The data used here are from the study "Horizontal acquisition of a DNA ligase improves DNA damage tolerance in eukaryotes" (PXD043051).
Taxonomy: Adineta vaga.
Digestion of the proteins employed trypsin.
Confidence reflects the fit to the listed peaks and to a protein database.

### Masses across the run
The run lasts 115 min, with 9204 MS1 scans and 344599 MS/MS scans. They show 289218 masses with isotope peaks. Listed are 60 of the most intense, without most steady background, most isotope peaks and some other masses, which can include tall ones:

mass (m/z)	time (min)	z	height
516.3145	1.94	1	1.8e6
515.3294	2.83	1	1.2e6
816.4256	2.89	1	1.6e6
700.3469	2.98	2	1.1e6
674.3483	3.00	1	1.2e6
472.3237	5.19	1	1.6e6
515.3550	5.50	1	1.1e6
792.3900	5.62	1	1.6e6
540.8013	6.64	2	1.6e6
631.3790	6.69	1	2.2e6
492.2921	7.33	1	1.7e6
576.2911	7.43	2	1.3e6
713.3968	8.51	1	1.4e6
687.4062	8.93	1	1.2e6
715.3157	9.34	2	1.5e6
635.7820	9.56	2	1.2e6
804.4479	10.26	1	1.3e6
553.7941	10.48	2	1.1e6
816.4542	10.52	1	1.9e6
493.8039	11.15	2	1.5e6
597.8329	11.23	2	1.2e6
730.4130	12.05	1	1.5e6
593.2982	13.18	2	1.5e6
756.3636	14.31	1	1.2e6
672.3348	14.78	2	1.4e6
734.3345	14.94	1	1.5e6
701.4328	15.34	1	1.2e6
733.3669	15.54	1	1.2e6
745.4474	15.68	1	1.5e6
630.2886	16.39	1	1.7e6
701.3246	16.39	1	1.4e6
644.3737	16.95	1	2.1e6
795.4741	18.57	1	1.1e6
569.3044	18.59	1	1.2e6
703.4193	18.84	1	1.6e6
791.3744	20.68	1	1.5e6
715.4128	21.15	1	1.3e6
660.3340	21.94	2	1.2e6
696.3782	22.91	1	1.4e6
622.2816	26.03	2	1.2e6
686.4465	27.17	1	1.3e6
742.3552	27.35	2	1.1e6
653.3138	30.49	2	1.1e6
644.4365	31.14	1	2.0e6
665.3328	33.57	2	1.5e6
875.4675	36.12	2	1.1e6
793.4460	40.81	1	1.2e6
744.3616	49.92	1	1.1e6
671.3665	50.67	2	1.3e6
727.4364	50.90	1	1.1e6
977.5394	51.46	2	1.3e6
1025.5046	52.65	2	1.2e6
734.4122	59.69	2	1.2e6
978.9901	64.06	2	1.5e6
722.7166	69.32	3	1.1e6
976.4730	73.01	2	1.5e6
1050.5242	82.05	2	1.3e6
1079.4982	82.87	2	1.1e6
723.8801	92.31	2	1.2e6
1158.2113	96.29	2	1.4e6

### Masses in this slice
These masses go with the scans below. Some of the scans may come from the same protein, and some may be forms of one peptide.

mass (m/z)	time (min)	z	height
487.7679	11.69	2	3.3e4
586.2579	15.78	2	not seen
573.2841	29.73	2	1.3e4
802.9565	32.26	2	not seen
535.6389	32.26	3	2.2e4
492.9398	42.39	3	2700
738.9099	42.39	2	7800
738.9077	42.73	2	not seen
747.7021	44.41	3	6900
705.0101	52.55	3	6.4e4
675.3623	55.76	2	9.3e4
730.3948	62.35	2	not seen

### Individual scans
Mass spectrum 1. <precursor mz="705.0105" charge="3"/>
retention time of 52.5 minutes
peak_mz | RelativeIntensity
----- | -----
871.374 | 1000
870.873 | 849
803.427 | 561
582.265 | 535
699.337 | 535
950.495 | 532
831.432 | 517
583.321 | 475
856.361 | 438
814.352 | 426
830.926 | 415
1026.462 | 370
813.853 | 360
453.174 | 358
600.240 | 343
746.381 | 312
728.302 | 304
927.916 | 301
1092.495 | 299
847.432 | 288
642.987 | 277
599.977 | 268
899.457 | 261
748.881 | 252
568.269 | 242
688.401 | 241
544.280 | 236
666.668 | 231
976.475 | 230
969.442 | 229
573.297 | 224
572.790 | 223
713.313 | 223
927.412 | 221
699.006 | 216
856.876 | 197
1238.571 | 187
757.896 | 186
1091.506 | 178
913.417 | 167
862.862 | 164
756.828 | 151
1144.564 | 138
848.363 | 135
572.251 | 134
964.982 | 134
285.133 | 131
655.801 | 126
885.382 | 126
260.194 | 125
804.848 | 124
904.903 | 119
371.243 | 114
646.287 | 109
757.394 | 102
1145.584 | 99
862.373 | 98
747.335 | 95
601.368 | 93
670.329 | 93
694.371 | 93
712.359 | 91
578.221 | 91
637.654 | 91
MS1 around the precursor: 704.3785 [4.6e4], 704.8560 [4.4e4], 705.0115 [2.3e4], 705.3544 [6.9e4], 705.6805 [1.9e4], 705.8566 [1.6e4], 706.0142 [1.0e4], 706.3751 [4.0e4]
Ion assignments: y2+ at 260.19, y5+ at 601.37, y6+ at 688.40, y7+ at 803.43, y8+ at 950.50, y9++ at 544.28, y10+ at 1144.56, y10++ at 572.79, y13++ at 757.39, y14++ at 830.93, y15++ at 899.46, y15+++ at 599.98, y16+++ at 642.99, y17+++ at 666.67, b4+ at 453.17, b5+ at 600.24, b6+ at 728.30, b7+ at 856.36, b8+ at 969.44, b9+ at 1026.46, b10++ at 582.27, b11++ at 655.80, b12++ at 713.31, b13++ at 756.83, b14++ at 813.85, b15++ at 870.87, b16++ at 927.41, y13-NH3++ at 748.88, b14-H2O++ at 804.85, a5+ at 572.25, parent-H2O+++ at 699.01, parent-NH3+++ at 699.34, int HF at 285.13, y10++ 13C at 573.30, y13++ 13C at 757.90, b14++ 13C at 814.35, y14++ 13C at 831.43, b15++ 13C at 871.37, b16++ 13C at 927.92
Candidate: DAEHFQQIGHFDSNNILK, high, 99%
Looks chimeric with: AVFDETYPDPVR [z=2] - y3+ at 371.24, y5+ at 583.32, y6+ at 746.38, y7+ at 847.43, y8+ at 976.48, y9+ at 1091.51, y10+ at 1238.57

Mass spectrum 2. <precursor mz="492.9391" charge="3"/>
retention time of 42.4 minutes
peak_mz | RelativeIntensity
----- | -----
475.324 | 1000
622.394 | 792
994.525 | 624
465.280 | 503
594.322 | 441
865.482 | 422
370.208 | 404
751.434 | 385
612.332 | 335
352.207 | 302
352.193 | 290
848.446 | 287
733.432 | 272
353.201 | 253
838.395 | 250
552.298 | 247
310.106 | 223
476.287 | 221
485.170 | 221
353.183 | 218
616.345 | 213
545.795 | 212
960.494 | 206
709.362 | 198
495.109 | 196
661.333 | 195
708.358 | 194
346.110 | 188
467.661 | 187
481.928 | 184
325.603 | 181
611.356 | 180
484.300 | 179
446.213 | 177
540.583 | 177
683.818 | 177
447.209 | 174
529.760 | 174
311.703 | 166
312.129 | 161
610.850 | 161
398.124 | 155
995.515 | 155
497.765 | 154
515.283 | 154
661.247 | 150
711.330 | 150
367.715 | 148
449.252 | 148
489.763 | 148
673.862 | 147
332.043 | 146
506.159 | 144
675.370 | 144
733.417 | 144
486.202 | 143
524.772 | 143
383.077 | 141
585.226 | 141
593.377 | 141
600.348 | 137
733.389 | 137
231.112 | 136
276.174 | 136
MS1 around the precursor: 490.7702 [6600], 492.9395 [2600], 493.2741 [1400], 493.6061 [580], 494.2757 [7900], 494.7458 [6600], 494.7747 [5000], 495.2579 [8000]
Ion assignments: y4+ at 475.32, y5+ at 622.39, y5++ at 311.70, y6+ at 751.43, y7+ at 865.48, y8+ at 994.53, y8++ at 497.77, y10++ at 610.85, b3+ at 370.21, b5+ at 612.33, y6-H2O+ at 733.43, y6-NH3++ at 367.72, y7-NH3+ at 848.45, y9-NH3++ at 545.80, b3-H2O+ at 352.19, b3-NH3+ at 353.18, b4-H2O+ at 465.28, b5-H2O+ at 594.32, b6-H2O+ at 708.36, b6-NH3+ at 709.36, b7-NH3+ at 838.40, int FSLK at 476.29, y10++ 13C at 611.36
Candidate: QQLLENEFSLKK, high, 99%

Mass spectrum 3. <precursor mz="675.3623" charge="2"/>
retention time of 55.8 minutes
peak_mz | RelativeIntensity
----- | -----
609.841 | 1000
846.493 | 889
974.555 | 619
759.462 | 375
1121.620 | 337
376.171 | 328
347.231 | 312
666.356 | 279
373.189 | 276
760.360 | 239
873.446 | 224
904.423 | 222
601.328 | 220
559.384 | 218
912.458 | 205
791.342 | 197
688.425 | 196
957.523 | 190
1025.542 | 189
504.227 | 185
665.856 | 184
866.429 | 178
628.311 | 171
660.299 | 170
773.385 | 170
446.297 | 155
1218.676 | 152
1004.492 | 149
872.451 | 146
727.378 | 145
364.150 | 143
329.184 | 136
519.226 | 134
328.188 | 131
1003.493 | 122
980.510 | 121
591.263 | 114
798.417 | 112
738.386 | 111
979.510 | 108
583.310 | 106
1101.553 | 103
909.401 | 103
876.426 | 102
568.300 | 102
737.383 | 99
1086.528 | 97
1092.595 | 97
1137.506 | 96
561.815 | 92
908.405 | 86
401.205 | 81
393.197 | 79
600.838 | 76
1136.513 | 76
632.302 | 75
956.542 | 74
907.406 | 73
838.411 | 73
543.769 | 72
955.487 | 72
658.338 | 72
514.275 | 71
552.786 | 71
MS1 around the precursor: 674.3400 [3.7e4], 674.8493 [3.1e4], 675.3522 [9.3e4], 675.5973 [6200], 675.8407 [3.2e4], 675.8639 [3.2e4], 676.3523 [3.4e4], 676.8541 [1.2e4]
Ion assignments: y3+ at 347.23, y6+ at 737.38, y7+ at 866.43, y8+ at 979.51, y9+ at 1092.60, parent-H2O++ at 665.86, parent-H2O++ 13C at 666.36, y6+ 13C at 738.39, y8+ 13C at 980.51
Candidate: QQLLENEFSLK with an M+1 precursor, medium, 80%

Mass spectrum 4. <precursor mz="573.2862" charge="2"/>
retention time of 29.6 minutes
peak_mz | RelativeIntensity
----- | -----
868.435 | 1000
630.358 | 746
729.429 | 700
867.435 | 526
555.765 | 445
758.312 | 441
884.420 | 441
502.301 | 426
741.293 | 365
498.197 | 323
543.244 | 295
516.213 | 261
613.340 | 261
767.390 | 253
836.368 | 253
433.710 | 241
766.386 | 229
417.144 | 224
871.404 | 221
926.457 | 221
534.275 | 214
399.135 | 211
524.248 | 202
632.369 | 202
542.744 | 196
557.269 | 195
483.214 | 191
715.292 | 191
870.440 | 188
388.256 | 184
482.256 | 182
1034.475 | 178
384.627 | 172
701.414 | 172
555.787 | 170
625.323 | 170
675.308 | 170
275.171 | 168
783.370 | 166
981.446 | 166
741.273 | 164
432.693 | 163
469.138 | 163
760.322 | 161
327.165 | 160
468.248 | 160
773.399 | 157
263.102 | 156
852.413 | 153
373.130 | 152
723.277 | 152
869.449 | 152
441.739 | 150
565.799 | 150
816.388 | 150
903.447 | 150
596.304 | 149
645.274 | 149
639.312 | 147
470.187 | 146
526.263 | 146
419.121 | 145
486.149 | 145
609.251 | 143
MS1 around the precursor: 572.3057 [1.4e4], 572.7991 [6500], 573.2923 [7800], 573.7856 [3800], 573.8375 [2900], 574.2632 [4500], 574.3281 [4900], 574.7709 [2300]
Ion assignments: y2+ at 275.17, y3+ at 388.26, y4+ at 502.30, y5+ at 630.36, y6+ at 729.43, b4+ at 417.14, b5+ at 516.21, b7+ at 758.31, b8+ at 871.40, y5-NH3+ at 613.34, y8-NH3++ at 441.74, b4-H2O+ at 399.14, b5-H2O+ at 498.20, b7-NH3+ at 741.29, b9-H2O+ at 981.45
Candidate: DMT[Dehydrated]SVQNLQK, low, 40% or DMTS[Dehydrated]VQNLQK, very low, 30% or D[Dehydrated]MTSVQNLQK, very low, 20%

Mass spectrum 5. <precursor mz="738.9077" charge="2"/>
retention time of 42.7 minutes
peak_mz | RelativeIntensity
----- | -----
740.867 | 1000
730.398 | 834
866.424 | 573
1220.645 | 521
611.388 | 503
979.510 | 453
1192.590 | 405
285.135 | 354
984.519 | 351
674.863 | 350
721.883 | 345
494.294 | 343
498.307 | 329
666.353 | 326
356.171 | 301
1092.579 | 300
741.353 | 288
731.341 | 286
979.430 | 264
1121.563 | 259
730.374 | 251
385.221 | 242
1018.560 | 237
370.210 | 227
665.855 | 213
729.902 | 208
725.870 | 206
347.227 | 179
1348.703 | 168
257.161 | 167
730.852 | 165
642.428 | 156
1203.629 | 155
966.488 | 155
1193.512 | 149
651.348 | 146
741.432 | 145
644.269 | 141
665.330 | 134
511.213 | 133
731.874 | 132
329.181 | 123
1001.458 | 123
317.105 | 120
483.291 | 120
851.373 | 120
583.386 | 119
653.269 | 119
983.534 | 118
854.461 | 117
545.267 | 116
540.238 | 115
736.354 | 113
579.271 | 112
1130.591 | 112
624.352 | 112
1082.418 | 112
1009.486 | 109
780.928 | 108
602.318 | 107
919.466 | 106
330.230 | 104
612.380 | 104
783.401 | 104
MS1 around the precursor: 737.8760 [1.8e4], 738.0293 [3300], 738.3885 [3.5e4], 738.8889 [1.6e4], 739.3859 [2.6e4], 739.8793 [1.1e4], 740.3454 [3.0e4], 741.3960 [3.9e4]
Ion assignments: y3+ at 347.23, y4+ at 494.29, y7+ at 866.42, y8+ at 979.51, y9+ at 1092.58, y10+ at 1220.65, y11+ at 1348.70, y11++ at 674.86, b2+ at 257.16, b3+ at 385.22, b4+ at 498.31, b5+ at 611.39, b7+ at 854.46, b8+ at 983.53, b9+ at 1130.59, b11++ at 665.86, y10-NH3+ at 1203.63, y10-NH3++ at 602.32, y11-NH3++ at 666.35, b8-NH3+ at 966.49, parent-H2O++ at 729.90, parent-NH3++ at 730.40, int QQL at 370.21, int QQLL at 483.29
Candidate: KQQLLENEFSLK, high, 99%

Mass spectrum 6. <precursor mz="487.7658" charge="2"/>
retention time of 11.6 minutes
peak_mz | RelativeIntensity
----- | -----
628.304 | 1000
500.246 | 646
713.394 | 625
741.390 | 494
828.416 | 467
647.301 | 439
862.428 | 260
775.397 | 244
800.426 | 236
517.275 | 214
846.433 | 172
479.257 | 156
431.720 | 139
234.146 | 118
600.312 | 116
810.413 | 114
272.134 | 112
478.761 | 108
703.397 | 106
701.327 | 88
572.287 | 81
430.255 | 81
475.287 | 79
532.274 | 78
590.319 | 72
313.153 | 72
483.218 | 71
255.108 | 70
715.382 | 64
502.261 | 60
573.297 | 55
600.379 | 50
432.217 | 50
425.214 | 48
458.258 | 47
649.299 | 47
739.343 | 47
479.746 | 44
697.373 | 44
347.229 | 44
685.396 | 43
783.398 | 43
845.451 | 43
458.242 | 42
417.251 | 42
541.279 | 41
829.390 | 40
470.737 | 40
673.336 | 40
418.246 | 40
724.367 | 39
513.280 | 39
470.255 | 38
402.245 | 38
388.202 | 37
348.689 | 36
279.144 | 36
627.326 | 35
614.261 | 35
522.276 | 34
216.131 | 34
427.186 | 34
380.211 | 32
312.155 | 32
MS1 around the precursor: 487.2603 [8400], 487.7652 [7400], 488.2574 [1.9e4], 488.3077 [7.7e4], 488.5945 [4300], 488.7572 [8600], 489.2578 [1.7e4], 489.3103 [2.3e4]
Ion assignments: y2+ at 234.15, y3+ at 347.23, y4+ at 475.29, y5+ at 590.32, y6+ at 703.40, y7++ at 430.26, b2+ at 272.13, b4+ at 500.25, b5+ at 628.30, b6+ at 741.39, b7+ at 828.42, y2-H2O+ at 216.13, y4-NH3+ at 458.26, y6-H2O+ at 685.40, b2-NH3+ at 255.11, b4-NH3+ at 483.22, b6-NH3+ at 724.37, b7-H2O+ at 810.41, a5+ at 600.31, a6+ at 713.39, a7+ at 800.43, parent-H2O++ at 478.76, parent-NH3++ at 479.26, int RIDQ at 513.28
Candidate: DRIDQLSK, high, 99%

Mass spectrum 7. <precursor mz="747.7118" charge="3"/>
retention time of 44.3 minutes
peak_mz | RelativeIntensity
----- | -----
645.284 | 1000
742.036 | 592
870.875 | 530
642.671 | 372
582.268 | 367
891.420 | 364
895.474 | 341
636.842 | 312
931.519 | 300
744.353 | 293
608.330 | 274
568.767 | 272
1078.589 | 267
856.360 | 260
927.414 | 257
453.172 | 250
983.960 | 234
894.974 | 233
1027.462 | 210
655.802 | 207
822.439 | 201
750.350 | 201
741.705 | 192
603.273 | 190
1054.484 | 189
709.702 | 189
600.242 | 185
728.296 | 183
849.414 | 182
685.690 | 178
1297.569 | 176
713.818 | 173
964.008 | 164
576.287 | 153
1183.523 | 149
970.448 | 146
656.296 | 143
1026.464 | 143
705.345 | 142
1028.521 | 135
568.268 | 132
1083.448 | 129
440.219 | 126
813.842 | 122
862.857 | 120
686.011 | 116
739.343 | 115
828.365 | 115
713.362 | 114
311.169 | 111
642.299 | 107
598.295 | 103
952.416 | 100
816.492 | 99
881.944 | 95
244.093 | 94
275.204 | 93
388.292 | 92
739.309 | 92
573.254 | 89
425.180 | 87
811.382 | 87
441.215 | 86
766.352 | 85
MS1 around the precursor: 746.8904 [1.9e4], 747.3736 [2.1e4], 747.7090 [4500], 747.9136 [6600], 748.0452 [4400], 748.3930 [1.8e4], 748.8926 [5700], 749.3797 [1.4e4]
Relative to scan 1, the neutral mass is about 128.10 Da heavier. Shared peaks include scan 1's b6+, b7+, b9+, b10++, b11++, b14++, b15++ and b16++. Moved by the same mass, divided by the ion's charge: scan 1's y2+ to 388.29 (y3+ here), y6+ to 816.49 (y7+ here), y7+ to 931.52 (y8+ here), y8+ to 1078.59 (y9+ here), y9++ to 608.33 (y10++ here).
Ion assignments: y2+ at 275.20, y3+ at 388.29, y7+ at 816.49, y8+ at 931.52, y9+ at 1078.59, y10++ at 608.33, y11++ at 636.84, y15++ at 894.97, y16+++ at 642.67, y17+++ at 685.69, b4+ at 453.17, b5+ at 600.24, b6+ at 728.30, b7+ at 856.36, b9+ at 1026.46, b10++ at 582.27, b11++ at 655.80, b14++ at 813.84, b15++ at 870.88, b16++ at 927.41, b17++ at 983.96, b8-NH3+ at 952.42, b10-H2O++ at 573.25, a4+ at 425.18, a7+ at 828.37, parent-H2O+++ at 741.71, parent-NH3+++ at 742.04, y15++ 13C at 895.47
Candidate: DAEHFQQIGHFDSNNILKK, high, 99%

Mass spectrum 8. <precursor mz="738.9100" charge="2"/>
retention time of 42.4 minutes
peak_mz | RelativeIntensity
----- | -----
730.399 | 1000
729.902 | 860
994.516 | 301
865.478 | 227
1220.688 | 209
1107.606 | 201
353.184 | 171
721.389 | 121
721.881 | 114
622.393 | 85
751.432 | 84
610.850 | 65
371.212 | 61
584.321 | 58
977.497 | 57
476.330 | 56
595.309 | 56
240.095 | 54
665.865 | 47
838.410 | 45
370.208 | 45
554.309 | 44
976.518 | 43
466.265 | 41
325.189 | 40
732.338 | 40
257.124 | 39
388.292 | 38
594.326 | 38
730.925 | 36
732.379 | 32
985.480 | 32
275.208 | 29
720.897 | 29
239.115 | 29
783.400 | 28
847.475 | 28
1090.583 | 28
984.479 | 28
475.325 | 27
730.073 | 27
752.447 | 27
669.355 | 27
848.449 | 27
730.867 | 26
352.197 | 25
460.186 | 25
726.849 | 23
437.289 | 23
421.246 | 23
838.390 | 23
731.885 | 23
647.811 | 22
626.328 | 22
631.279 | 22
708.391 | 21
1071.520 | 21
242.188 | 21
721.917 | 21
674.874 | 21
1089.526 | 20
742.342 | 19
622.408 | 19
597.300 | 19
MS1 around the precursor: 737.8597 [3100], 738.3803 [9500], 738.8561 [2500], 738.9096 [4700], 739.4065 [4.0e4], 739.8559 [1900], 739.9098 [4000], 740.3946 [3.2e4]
The same neutral mass as scan 2, in a different charge state and at about the same time. The peaks in common include that scan's b3+, y4+, y5+, y6+, y7+, y8+ and y10++.
Ion assignments: y2+ at 275.21, y3+ at 388.29, y4+ at 475.33, y5+ at 622.39, y6+ at 751.43, y7+ at 865.48, y8+ at 994.52, y9+ at 1107.61, y9++ at 554.31, y10+ at 1220.69, y10++ at 610.85, y11++ at 674.87, b2+ at 257.12, b3+ at 370.21, b9+ at 1089.53, y7-H2O+ at 847.48, y7-NH3+ at 848.45, y8-H2O+ at 976.52, y8-NH3+ at 977.50, y9-NH3+ at 1090.58, b2-H2O+ at 239.12, b2-NH3+ at 240.10, b3-H2O+ at 352.20, b3-NH3+ at 353.18, b4-NH3+ at 466.27, b5-H2O+ at 594.33, b5-NH3+ at 595.31, b7-NH3+ at 838.39, b8-H2O+ at 984.48, b9-H2O+ at 1071.52, parent-H2O++ at 729.90, parent-NH3++ at 730.40, int LK at 242.19, b8-H2O+ 13C at 985.48
Candidate: QQLLENEFSLKK, high, 99%

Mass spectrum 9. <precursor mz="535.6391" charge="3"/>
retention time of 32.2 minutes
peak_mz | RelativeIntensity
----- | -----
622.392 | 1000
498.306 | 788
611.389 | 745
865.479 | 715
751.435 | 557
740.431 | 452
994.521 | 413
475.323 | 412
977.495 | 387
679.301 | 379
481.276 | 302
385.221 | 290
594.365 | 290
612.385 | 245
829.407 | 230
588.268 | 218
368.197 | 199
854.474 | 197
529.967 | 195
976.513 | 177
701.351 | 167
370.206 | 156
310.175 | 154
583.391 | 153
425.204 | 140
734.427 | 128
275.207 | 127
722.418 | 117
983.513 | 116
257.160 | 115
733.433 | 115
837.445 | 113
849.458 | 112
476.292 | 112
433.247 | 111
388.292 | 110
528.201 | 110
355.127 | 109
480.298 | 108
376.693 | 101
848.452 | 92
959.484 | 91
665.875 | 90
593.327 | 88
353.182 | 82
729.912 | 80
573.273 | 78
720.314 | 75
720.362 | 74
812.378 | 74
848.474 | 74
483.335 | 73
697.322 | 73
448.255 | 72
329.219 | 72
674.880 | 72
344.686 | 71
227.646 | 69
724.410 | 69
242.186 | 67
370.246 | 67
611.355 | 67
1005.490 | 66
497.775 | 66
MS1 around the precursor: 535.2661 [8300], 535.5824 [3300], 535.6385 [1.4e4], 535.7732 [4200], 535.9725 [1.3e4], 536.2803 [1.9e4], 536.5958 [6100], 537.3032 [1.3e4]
Against scan 8, this peptide measures about 128.09 Da heavier. Recurring here: that scan's y2+, y3+, y4+, y5+, y6+, y7+, y8+ and y11++. Shifted by that mass: scan 8's b2+ to 385.22 (b3+ here), b3+ to 498.31 (b4+ here).
Ion assignments: y2+ at 275.21, y3+ at 388.29, y4+ at 475.32, y5+ at 622.39, y6+ at 751.44, y7+ at 865.48, y7++ at 433.25, y8+ at 994.52, y11++ at 674.88, b2+ at 257.16, b3+ at 385.22, b4+ at 498.31, b5+ at 611.39, b6+ at 740.43, b7+ at 854.47, b8+ at 983.51, b12++ at 729.91, y6-H2O+ at 733.43, y7-NH3+ at 848.45, y8-H2O+ at 976.51, y8-NH3+ at 977.50, y11-H2O++ at 665.88, b3-NH3+ at 368.20, b4-H2O+ at 480.30, b4-NH3+ at 481.28, b5-NH3+ at 594.37, b6-H2O+ at 722.42, b7-NH3+ at 837.45, a5+ at 583.39, parent-NH3+++ at 529.97, int LK at 242.19, int SLK at 329.22, int QQL at 370.21
Candidate: KQQLLENEFSLKK, high, 99%
Looks chimeric with: VPHNAC[Carbamidomethyl]VQIYDYK [z=3] - y2+ at 310.18, y3+ at 425.20, y4+ at 588.27, b6+ at 679.30, y5+ at 701.35, y6+ at 829.41

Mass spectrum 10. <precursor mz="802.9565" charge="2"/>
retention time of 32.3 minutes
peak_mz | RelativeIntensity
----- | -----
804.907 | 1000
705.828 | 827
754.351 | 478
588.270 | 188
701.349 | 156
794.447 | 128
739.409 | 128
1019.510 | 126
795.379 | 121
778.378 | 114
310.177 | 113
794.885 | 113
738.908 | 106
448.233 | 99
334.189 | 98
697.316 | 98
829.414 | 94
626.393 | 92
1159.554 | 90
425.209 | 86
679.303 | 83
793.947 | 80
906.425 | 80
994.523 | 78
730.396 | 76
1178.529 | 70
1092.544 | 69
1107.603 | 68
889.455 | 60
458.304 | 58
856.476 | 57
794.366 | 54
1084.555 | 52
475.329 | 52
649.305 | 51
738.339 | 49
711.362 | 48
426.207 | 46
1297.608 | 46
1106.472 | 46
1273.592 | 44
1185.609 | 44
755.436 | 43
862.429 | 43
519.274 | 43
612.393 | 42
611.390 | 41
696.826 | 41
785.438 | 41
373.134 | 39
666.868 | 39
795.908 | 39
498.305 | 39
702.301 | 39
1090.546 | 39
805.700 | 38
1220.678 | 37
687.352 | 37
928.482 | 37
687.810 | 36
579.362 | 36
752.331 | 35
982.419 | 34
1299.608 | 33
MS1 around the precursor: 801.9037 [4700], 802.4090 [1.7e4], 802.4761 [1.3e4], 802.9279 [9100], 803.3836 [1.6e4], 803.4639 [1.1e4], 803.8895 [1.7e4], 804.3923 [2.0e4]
The same neutral mass as scan 9, in a different charge state and at about the same time. Recurring here: scan 9's b4+, b5+, y4+ and y8+.
Ion assignments: y4+ at 475.33, y8+ at 994.52, y9+ at 1107.60, y12++ at 738.91, b4+ at 498.31, b5+ at 611.39, y4-NH3+ at 458.30, y12-NH3++ at 730.40, parent-H2O++ at 793.95, parent-NH3++ at 794.45, y12++ 13C at 739.41
Candidate: KQQLLENEFSLKK, fairly high, 90%
Looks chimeric with: VPHNAC[Carbamidomethyl]VQIYDYK [z=2] - y2+ at 310.18, b3+ at 334.19, b4+ at 448.23, y4+ at 588.27, b6+ at 679.30, y5+ at 701.35, y6+ at 829.41, b8+ at 906.43, y7+ at 928.48, b9+ at 1019.51, y9+ at 1159.55, y10+ at 1273.59, b11+ at 1297.61

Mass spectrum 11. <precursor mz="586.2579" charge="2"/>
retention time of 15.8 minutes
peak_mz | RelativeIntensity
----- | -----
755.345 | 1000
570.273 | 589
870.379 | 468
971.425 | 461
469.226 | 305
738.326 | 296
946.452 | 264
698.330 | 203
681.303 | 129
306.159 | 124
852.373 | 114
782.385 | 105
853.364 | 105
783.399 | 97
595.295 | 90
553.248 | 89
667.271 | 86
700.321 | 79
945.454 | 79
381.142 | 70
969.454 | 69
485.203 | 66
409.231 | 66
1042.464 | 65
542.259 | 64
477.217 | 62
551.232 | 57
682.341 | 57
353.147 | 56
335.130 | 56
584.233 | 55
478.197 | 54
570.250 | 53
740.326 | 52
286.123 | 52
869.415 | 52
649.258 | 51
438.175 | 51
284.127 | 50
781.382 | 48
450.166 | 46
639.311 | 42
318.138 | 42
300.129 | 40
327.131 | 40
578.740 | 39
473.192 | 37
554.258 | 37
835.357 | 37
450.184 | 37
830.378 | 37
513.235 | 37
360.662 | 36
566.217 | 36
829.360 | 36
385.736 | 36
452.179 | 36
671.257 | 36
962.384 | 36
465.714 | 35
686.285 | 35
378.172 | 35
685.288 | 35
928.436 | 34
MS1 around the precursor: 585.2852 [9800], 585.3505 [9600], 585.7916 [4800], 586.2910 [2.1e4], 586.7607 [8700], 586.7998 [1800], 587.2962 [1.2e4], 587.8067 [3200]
Ion assignments: y2+ at 306.16, y3+ at 469.23, y4+ at 570.27, y5+ at 698.33, y6+ at 755.35, y7+ at 870.38, y8+ at 971.43, y9+ at 1042.46, y4-NH3+ at 553.25, y5-NH3+ at 681.30, y6-NH3+ at 738.33, y7-H2O+ at 852.37, b3-H2O+ at 284.13, b6-H2O+ at 584.23
Candidate: EATDGQTYMR, high, 99%

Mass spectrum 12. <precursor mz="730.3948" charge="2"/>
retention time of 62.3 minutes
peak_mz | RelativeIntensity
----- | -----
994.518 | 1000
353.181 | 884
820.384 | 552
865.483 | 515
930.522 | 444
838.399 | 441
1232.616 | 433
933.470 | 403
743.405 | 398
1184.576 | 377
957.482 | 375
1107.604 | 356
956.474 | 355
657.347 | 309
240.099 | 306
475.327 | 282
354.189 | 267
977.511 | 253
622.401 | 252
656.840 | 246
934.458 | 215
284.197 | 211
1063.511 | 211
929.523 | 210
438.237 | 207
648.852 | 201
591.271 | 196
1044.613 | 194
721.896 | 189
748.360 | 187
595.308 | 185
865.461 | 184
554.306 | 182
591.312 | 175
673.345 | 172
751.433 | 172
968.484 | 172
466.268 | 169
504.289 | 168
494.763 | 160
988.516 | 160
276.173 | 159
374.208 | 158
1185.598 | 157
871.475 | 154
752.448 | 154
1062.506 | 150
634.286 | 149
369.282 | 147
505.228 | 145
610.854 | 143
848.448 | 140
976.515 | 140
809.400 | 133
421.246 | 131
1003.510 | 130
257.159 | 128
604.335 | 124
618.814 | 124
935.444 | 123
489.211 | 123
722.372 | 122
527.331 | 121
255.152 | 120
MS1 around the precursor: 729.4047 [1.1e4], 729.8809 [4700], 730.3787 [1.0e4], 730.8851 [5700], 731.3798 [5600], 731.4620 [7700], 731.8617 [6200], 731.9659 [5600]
Against scan 2, the neutral mass is about 17.02 Da lighter. The peaks in common include scan 2's y4+, y5+, y6+, y7+, y8+ and y10++. Moved by the same mass: scan 2's b3+ to 353.18, b5+ to 595.31.
Ion assignments: y4+ at 475.33, y5+ at 622.40, y6+ at 751.43, y7+ at 865.48, y8+ at 994.52, y9+ at 1107.60, y9++ at 554.31, y10++ at 610.85, b2+ at 240.10, b3+ at 353.18, b4+ at 466.27, b5+ at 595.31, b7+ at 838.40, b10+ at 1185.60, b11++ at 657.35, y7-NH3+ at 848.45, y8-H2O+ at 976.52, y8-NH3+ at 977.51, b7-H2O+ at 820.38, parent-NH3++ at 721.90
Candidate: [Gln->pyro-Glu]-QQLLENEFSLKK, high, 99%

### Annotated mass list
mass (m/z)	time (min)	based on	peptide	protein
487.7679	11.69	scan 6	DRIDQLSK	Spectrin alpha chain (A0A813WB21)
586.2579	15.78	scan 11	EATDGQTYMR	Spectrin alpha chain (A0A813WB21)
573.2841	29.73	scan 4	DMT[Dehydrated]SVQNLQK (site uncertain)	Spectrin alpha chain (A0A813WB21)
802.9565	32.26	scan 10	KQQLLENEFSLKK	Spectrin alpha chain (A0A813WB21)
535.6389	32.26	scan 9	KQQLLENEFSLKK	Spectrin alpha chain (A0A813WB21)
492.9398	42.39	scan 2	QQLLENEFSLKK	Spectrin alpha chain (A0A813WB21)
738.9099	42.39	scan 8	QQLLENEFSLKK	Spectrin alpha chain (A0A813WB21)
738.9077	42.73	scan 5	KQQLLENEFSLK	Spectrin alpha chain (A0A813WB21)
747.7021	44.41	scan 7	DAEHFQQIGHFDSNNILKK	Spectrin alpha chain (A0A813WB21)
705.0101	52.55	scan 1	DAEHFQQIGHFDSNNILK	Spectrin alpha chain (A0A813WB21)
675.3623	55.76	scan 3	QQLLENEFSLK with an M+1 precursor (uncertain)	Spectrin alpha chain (A0A813WB21), if the peptide is right
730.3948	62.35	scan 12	[Gln->pyro-Glu]-QQLLENEFSLKK	Spectrin alpha chain (A0A813WB21)

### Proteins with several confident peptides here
- Scans 1, 2, 4, 5, 6, 7, 8, 9, 10, 11 and 12: 8 peptides of Spectrin alpha chain (EDS130_LOCUS7387, A0A813WB21, Adineta ricciae). These scans cover residues 582-591 and 615-664 of its 2350 residues. Scan 3 may belong here too.